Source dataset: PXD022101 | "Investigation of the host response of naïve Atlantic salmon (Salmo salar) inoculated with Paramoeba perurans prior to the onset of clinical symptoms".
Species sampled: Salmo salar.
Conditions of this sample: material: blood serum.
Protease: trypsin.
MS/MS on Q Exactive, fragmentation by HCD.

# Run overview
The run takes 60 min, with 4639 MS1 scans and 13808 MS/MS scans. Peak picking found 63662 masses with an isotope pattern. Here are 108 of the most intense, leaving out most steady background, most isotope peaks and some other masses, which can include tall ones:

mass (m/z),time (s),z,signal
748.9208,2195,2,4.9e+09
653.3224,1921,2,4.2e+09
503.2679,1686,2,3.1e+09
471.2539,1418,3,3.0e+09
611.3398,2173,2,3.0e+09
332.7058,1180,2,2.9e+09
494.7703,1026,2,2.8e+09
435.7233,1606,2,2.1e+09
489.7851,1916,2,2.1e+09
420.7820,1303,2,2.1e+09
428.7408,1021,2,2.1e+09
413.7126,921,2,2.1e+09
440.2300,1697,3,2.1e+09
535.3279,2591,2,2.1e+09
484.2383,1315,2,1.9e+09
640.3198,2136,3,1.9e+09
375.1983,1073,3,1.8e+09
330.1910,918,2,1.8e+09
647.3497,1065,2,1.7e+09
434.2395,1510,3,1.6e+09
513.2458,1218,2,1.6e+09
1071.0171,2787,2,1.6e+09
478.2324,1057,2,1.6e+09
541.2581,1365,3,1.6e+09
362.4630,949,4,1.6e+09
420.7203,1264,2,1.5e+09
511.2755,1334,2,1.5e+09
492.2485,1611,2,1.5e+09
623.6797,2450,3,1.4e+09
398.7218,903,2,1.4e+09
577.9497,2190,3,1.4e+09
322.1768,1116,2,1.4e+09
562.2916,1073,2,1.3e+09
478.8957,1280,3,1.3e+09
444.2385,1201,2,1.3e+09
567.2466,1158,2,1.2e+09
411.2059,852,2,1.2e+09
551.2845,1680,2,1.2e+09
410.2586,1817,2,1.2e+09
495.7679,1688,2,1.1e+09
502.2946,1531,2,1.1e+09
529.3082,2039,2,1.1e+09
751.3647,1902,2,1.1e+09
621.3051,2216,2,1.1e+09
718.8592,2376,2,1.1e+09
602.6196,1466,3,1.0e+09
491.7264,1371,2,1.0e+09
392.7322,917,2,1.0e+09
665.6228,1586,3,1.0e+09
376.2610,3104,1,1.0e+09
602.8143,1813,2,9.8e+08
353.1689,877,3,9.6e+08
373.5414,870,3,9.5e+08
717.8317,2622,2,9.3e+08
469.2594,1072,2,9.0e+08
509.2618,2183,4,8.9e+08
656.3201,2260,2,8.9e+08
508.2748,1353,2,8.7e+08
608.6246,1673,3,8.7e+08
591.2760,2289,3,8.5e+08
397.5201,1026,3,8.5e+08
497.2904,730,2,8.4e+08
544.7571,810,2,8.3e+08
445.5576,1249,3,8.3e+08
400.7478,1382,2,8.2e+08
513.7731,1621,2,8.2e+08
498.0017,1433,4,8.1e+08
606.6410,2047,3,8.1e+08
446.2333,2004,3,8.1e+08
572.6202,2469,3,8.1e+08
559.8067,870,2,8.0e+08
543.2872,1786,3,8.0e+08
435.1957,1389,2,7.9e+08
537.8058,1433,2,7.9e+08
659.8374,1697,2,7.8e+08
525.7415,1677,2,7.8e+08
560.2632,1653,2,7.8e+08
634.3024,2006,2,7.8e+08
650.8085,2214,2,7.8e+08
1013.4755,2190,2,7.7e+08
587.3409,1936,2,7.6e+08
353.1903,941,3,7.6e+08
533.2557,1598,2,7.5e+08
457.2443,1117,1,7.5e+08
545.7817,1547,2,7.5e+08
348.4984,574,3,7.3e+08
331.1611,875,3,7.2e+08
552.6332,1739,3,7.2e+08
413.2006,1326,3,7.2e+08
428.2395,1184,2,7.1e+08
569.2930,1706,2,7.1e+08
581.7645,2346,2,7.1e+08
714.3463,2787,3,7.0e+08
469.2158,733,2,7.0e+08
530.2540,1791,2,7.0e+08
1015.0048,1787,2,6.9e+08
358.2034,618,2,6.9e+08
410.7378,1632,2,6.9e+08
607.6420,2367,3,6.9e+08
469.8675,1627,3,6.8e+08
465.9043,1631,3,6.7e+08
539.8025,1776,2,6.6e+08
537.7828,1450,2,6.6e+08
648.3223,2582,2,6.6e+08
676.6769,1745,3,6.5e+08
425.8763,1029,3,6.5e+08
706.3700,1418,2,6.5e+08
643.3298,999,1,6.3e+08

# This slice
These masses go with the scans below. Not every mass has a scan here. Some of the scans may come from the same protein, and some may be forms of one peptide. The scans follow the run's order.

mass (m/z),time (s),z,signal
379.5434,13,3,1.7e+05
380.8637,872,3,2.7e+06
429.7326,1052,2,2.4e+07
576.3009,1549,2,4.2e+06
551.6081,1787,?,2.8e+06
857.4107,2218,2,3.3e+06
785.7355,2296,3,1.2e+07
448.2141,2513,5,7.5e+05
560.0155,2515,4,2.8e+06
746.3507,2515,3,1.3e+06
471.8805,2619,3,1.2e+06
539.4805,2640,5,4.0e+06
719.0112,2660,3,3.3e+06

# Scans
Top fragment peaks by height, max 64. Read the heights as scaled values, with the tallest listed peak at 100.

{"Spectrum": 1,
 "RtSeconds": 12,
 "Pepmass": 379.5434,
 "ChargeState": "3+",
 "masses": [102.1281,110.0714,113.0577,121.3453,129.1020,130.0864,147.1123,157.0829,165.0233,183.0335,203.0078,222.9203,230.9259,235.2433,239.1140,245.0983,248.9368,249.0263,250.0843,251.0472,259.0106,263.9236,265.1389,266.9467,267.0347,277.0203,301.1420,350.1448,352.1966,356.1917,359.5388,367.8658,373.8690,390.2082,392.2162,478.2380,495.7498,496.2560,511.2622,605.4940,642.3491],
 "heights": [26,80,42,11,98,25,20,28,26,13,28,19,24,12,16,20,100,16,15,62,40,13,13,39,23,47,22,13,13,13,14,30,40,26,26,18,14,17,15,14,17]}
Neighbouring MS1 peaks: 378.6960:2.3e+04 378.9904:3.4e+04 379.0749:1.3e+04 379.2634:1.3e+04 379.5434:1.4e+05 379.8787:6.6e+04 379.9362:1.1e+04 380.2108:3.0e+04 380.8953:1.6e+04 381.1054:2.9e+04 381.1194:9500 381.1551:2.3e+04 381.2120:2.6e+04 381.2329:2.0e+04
What it could be:
1. KQTHIHTGSK: 99%
Explained peaks:
110.0714 → immonium H
129.1020 → y1-H2O
130.0864 → y1-NH3
147.1123 → y1
265.1389 → y5²⁺
352.1966 → internal-THI
373.8690 → precursor-NH3³⁺
390.2082 → y7²⁺
392.2162 → y4
478.2380 → b4-NH3
495.7498 → b9²⁺
496.2560 → y9-NH3²⁺
511.2622 → y5-H2O
642.3491 → y6

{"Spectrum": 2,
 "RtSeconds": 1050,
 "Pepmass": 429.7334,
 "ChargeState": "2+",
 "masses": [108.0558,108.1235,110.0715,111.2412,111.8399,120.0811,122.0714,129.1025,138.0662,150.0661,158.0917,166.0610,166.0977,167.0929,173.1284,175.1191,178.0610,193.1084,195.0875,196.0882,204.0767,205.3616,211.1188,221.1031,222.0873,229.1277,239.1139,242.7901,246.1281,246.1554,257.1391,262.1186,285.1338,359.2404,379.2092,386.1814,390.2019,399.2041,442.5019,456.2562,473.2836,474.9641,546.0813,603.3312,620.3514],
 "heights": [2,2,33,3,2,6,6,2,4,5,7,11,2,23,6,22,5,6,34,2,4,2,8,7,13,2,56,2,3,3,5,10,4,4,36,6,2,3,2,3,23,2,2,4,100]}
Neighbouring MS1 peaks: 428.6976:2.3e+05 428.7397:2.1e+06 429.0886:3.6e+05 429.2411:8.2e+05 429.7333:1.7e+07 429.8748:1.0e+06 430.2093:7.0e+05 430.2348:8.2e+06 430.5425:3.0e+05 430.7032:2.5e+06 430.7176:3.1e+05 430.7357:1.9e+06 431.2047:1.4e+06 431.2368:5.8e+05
What it could be:
1. THFNLAR: 99%
Explained peaks:
110.0715 → immonium H
120.0811 → immonium F
158.0917 → y1-NH3
175.1191 → y1
211.1188 → a2
221.1031 → b2-H2O
229.1277 → y2-NH3
239.1139 → b2
246.1554 → y2
257.1391 → internal-HF-CO
262.1186 → internal-FN
285.1338 → internal-HF
359.2404 → y3
379.2092 → y6²⁺
386.1814 → b3
456.2562 → y4-NH3
473.2836 → y4
603.3312 → y5-NH3
620.3514 → y5

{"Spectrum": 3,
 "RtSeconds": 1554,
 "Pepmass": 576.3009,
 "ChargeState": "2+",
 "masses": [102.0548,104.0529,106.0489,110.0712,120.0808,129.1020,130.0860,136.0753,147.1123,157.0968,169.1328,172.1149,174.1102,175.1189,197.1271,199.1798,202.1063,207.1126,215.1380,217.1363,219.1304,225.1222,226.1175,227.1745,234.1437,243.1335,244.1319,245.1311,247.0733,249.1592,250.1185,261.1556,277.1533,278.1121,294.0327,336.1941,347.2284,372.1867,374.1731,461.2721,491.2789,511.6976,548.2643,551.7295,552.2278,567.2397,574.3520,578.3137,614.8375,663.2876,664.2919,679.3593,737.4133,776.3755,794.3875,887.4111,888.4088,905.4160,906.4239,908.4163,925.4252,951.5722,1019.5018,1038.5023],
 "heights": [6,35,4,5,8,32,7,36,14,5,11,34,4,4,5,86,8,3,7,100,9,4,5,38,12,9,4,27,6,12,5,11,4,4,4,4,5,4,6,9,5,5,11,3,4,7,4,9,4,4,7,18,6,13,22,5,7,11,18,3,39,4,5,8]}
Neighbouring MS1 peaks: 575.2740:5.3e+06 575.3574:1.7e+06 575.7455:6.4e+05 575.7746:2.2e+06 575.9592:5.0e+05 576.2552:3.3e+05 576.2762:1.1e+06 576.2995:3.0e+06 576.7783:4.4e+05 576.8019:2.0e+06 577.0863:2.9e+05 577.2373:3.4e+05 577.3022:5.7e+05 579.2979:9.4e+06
What it could be:
1. ILMDTSGSISK: 99%
Explained peaks:
104.0529 → immonium M
129.1020 → y1-H2O
130.0860 → y1-NH3
147.1123 → y1
199.1798 → a2
227.1745 → b2
234.1437 → y2
347.2284 → y3
491.2789 → y5
578.3137 → y6
679.3593 → y7
776.3755 → y8-H2O
794.3875 → y8
925.4252 → y9
1038.5023 → y10

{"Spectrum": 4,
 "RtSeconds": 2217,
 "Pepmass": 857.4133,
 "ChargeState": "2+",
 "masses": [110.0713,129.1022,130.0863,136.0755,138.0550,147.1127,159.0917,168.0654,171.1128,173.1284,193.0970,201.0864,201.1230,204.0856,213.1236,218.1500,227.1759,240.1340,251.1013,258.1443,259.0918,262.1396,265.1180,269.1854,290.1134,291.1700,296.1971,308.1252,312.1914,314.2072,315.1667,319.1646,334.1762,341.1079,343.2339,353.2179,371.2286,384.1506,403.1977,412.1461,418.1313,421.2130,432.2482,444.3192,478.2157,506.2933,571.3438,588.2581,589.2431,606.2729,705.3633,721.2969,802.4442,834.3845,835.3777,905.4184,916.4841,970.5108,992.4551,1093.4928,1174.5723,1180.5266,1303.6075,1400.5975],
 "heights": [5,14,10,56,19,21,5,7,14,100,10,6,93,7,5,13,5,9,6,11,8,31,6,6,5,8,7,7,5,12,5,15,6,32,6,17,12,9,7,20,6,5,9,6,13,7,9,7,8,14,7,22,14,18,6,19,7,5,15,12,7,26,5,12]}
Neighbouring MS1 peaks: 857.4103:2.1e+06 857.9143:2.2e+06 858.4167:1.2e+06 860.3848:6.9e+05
What it could be:
1. SLLGYSTSALDQTDDK: 99%
Explained peaks:
129.1022 → y1-H2O
130.0863 → y1-NH3
136.0755 → immonium Y
147.1127 → y1
171.1128 → internal-LG
173.1284 → a2
201.1230 → b2
227.1759 → internal-LL
251.1013 → internal-YS
262.1396 → y2
290.1134 → internal-GYS-H2O
296.1971 → b3-H2O
308.1252 → internal-GYS
314.2072 → b3
334.1762 → internal-LGY
343.2339 → a4
353.2179 → b4-H2O
371.2286 → b4
478.2157 → y4
588.2581 → y5-H2O
589.2431 → y5-NH3
606.2729 → y5
721.2969 → y6
834.3845 → y7
905.4184 → y8
992.4551 → y9
1093.4928 → y10
1180.5266 → y11

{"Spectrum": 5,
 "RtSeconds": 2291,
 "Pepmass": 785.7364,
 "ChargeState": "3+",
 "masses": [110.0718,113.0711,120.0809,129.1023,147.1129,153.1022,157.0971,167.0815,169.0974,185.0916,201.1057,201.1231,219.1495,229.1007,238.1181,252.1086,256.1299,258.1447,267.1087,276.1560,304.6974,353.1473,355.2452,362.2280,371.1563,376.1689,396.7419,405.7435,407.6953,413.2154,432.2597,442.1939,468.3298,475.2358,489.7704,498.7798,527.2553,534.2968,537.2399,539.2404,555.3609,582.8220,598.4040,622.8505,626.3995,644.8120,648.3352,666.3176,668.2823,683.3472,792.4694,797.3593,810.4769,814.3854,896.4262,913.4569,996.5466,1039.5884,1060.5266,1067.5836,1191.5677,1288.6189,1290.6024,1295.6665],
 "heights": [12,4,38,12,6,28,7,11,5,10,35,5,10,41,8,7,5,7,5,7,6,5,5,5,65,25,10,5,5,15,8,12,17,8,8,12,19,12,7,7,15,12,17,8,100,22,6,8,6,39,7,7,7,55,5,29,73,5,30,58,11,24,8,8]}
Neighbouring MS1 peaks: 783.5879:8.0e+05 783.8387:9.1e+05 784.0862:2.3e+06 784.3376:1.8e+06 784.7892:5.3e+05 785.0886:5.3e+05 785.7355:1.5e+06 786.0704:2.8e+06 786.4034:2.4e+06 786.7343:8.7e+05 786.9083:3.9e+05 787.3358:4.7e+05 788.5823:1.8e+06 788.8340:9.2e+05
What it could be:
1. RVVISAPSADAPMFVMGVNHEK: 99%
Explained peaks:
110.0718 → immonium H
120.0809 → b2-NH3²⁺
129.1023 → y1-H2O
147.1129 → y1
157.0971 → internal-GV
167.0815 → internal-PS-H2O
169.0974 → internal-AP
185.0916 → internal-PS
201.1057 → internal-PM-CO
201.1231 → internal-IS
229.1007 → internal-PM
238.1181 → internal-SAP-H2O
252.1086 → internal-NH
256.1299 → internal-SAP
258.1447 → y2-H2O
267.1087 → internal-HE
276.1560 → y2
304.6974 → b6-H2O²⁺
355.2452 → b3
362.2280 → b7²⁺
371.1563 → internal-PSAD
376.1689 → internal-PMF
396.7419 → b8-H2O²⁺
405.7435 → b8²⁺
407.6953 → y7²⁺
413.2154 → y3
432.2597 → b9-H2O²⁺
442.1939 → internal-PSADA
468.3298 → b4
475.2358 → internal-PMFV
489.7704 → b10-H2O²⁺
498.7798 → b10²⁺
527.2553 → y4
534.2968 → b11²⁺
555.3609 → b5
582.8220 → b12²⁺
598.4040 → a6
626.3995 → b6
644.8120 → y11²⁺
648.3352 → b13²⁺
666.3176 → y6-NH3
683.3472 → y6
792.4694 → b8-H2O
797.3593 → y7-NH3
810.4769 → b8
814.3854 → y7
896.4262 → y8-NH3
913.4569 → y8
996.5466 → b10
1039.5884 → a11
1060.5266 → y9
1067.5836 → b11
1191.5677 → y10
1288.6189 → y11
1295.6665 → b13

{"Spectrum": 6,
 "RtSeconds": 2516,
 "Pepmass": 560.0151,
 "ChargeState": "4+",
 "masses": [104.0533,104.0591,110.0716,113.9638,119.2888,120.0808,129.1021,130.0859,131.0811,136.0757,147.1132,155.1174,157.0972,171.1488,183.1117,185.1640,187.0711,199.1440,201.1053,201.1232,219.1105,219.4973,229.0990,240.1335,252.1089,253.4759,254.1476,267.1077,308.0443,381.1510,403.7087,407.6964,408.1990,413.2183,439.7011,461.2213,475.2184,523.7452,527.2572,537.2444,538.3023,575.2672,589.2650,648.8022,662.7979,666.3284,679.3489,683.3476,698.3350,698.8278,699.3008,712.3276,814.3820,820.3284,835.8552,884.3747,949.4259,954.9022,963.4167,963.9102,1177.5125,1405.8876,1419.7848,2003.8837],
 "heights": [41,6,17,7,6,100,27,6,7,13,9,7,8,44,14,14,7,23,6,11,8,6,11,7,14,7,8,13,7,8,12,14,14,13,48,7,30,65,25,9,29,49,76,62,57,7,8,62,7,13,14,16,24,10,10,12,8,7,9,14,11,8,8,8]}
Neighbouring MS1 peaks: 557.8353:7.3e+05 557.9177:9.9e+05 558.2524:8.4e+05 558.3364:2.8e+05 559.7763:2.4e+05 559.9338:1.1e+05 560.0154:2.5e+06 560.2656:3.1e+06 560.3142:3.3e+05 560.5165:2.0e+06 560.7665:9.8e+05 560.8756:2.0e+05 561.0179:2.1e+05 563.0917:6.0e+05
Relative to scan 5, the neutral mass is about 118.16 Da lighter. Shared peaks include that scan's y1, y3, y4, y6, y7 and y7²⁺. Moved by the same mass: that scan's b11 to 949.4259 (b10 here), b13 to 1177.5125 (b12 here).
What it could be:
1. VVISAPSADAPMFVMGVNHEK plus a calcium ion in place of two protons (+37.947 Da), site not determined: 90%
Explained peaks:
104.0533 → immonium M
110.0716 → immonium H
120.0808 → immonium F
129.1021 → y1-H2O
130.0859 → y1-NH3
147.1132 → y1
171.1488 → a2
199.1440 → b2
381.1510 → internal-NHE
407.6964 → y7²⁺
408.1990 → internal-GVNH
413.2183 → y3
527.2572 → y4
666.3284 → y6-NH3
683.3476 → y6
814.3820 → y7
835.8552 → y15²⁺
884.3747 → y16²⁺
949.4259 → b10
954.9022 → y18-NH3²⁺
963.4167 → y18²⁺
963.9102 → y18²⁺ M+1
1177.5125 → b12

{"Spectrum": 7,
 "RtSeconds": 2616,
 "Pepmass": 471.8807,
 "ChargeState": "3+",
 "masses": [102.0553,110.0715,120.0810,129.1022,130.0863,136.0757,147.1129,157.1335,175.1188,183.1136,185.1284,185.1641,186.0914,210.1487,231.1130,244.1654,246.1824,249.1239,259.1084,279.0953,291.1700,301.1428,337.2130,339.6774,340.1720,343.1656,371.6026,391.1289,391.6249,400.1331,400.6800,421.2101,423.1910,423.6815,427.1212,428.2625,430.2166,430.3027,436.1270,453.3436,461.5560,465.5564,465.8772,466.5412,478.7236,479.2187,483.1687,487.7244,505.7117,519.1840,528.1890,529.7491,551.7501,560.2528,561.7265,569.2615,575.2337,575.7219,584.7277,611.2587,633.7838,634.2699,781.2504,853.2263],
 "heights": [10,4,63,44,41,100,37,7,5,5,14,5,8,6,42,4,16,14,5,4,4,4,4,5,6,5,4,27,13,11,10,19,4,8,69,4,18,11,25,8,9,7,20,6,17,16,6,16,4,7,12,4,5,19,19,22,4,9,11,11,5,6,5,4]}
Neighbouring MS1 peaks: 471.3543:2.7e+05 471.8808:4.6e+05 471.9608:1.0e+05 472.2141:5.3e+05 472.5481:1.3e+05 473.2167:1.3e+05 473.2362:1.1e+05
What it could be:
1. EFYDYDIALVK and a calcium ion in place of two protons (+37.947 Da), position not fixed by the fragments: 90%
Explained peaks:
102.0553 → a1
120.0810 → immonium F
129.1022 → y1-H2O
130.0863 → y1-NH3
136.0757 → immonium Y
147.1129 → y1
157.1335 → internal-IA-CO
185.1284 → internal-IA
246.1824 → y2
249.1239 → a2
259.1084 → b2-H2O
279.0953 → internal-YD
339.6774 → y6-H2O²⁺
340.1720 → y6-NH3²⁺
421.2101 → y7-H2O²⁺
430.2166 → y7²⁺
430.3027 → y4
465.8772 → precursor-H2O³⁺
478.7236 → y8-H2O²⁺
479.2187 → y8-NH3²⁺
487.7244 → y8²⁺
560.2528 → y9-H2O²⁺
569.2615 → y9²⁺
633.7838 → y10-H2O²⁺

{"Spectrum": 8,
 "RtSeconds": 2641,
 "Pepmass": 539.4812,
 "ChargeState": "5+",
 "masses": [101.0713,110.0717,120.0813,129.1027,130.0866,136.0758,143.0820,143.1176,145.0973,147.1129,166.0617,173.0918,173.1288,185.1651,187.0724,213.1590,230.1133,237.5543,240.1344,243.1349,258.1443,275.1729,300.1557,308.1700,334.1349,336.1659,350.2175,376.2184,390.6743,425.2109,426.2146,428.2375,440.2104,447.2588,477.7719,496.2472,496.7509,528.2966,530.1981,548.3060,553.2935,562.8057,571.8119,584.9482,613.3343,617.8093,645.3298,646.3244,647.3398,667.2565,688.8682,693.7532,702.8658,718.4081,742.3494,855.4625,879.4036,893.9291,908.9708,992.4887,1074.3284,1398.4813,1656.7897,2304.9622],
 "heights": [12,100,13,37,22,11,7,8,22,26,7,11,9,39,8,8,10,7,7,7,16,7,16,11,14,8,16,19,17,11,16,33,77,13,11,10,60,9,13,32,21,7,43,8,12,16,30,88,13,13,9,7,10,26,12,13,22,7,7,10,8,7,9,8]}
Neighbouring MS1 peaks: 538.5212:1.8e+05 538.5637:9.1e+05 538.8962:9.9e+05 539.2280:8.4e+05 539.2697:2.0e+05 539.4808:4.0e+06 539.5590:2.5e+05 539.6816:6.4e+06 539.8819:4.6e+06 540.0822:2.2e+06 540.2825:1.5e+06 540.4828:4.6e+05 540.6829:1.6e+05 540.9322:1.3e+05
What it could be:
1. VIHDNYHIIEGLM[Oxidation]STVHAVTATQK: 99%
Explained peaks:
101.0713 → immonium Q
110.0717 → immonium H
129.1027 → y1-H2O
130.0866 → y1-NH3
136.0758 → immonium Y
145.0973 → internal-TA-CO
147.1129 → y1
173.0918 → internal-TA
185.1651 → a2
187.0724 → internal-EG
213.1590 → b2
230.1133 → internal-TQ
243.1349 → internal-IE
258.1443 → y2-NH3
275.1729 → y2
300.1557 → internal-IEG
308.1700 → internal-VHA
350.2175 → b3
376.2184 → y3
425.2109 → internal-STVH
428.2375 → y8²⁺
440.2104 → b7²⁺
447.2588 → y4
477.7719 → y9²⁺
496.7509 → b8²⁺
528.2966 → y10²⁺
530.1981 → internal-HDNY
548.3060 → y5
553.2935 → b9²⁺
562.8057 → y11-H2O²⁺
571.8119 → y11²⁺
613.3343 → y12-CH4SO²⁺
617.8093 → b10²⁺
645.3298 → y12²⁺
646.3244 → b11²⁺
702.8658 → b12²⁺
718.4081 → y7
742.3494 → b6
855.4625 → y8
879.4036 → b7
992.4887 → b8

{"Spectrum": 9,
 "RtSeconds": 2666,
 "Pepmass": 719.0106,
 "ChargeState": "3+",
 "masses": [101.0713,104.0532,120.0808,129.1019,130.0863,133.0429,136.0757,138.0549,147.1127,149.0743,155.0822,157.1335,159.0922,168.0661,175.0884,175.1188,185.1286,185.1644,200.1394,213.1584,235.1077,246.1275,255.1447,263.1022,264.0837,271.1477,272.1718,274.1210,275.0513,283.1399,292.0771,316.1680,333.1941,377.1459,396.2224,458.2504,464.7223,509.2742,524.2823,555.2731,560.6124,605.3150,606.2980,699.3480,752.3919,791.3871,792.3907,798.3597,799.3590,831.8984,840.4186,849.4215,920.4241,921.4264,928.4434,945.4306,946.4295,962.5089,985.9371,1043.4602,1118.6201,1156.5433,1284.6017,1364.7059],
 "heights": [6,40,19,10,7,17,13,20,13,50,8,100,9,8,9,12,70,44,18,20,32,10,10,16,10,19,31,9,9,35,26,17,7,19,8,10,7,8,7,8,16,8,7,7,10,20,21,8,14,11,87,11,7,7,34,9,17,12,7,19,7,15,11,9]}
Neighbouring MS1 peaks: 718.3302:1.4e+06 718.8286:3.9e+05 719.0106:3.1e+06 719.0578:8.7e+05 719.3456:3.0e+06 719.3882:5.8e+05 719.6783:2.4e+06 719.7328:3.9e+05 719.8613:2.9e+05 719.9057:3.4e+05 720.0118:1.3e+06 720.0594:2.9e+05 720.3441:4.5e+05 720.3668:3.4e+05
What it could be:
1. AIMC[Carbamidomethyl]PGQLQLDHGEFWPR: 99%
Explained peaks:
101.0713 → immonium Q
104.0532 → immonium M
120.0808 → immonium F
133.0429 → immonium C(cam)
155.0822 → internal-PG
157.1335 → a2
159.0922 → immonium W
175.1188 → y1
185.1286 → b2
255.1447 → y2-NH3
264.0837 → internal-MC[Carbamidomethyl]-CO
272.1718 → y2
283.1399 → internal-PGQ
292.0771 → internal-MC[Carbamidomethyl]
316.1680 → b3
396.2224 → internal-PGQL
458.2504 → y3
464.7223 → y7²⁺
524.2823 → internal-PGQLQ
605.3150 → y4
699.3480 → y11²⁺
791.3871 → y6
831.8984 → y14-NH3²⁺
840.4186 → y14²⁺
920.4241 → y15²⁺
928.4434 → y7
985.9371 → y16²⁺
1043.4602 → y8
1156.5433 → y9
1284.6017 → y10

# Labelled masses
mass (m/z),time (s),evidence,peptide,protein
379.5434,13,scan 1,KQTHIHTGSK,C3/C5 convertase (A0A1S3NRD5)
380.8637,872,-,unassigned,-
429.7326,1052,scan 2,THFNLAR,C3/C5 convertase (A0A1S3NRD5)
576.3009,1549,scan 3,ILMDTSGSISK,C3/C5 convertase (A0A1S3NRD5)
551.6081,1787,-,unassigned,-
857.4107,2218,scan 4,SLLGYSTSALDQTDDK,C3/C5 convertase (A0A1S3NRD5)
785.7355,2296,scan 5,RVVISAPSADAPMFVMGVNHEK,Glyceraldehyde-3-phosphate dehydrogenase (B5DGR2)
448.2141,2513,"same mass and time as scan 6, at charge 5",VVISAPSADAPMFVMGVNHEK with a calcium ion in place of two protons (+37.947 Da) (unlocalised),Glyceraldehyde-3-phosphate dehydrogenase (B5DGR2)
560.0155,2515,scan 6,VVISAPSADAPMFVMGVNHEK + a calcium ion in place of two protons (+37.947 Da) (site open),Glyceraldehyde-3-phosphate dehydrogenase (B5DGR2)
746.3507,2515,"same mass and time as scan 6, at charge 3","VVISAPSADAPMFVMGVNHEK plus a calcium ion in place of two protons (+37.947 Da), site not determined",Glyceraldehyde-3-phosphate dehydrogenase (B5DGR2)
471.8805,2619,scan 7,EFYDYDIALVK with a calcium ion in place of two protons (+37.947 Da); the site is not settled,C3/C5 convertase (A0A1S3NRD5)
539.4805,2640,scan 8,VIHDNYHIIEGLM[Oxidation]STVHAVTATQK,Glyceraldehyde-3-phosphate dehydrogenase (B5DGR2)
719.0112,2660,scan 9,AIMC[Carbamidomethyl]PGQLQLDHGEFWPR,C3/C5 convertase (A0A1S3NRD5)

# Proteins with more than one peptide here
- Scans 1, 2, 3, 4, 7 and 9: 6 peptides of C3/C5 convertase (si:ch1073-280e3.1, A0A1S3NRD5). These scans cover residues 124-141, 297-314, 435-450, 611-621 and 684-693 of its 808 residues.
- Scans 5, 6 and 8: 3 peptides of Glyceraldehyde-3-phosphate dehydrogenase (B5DGR2). These scans cover residues 117-138 and 162-185 of its 334 residues.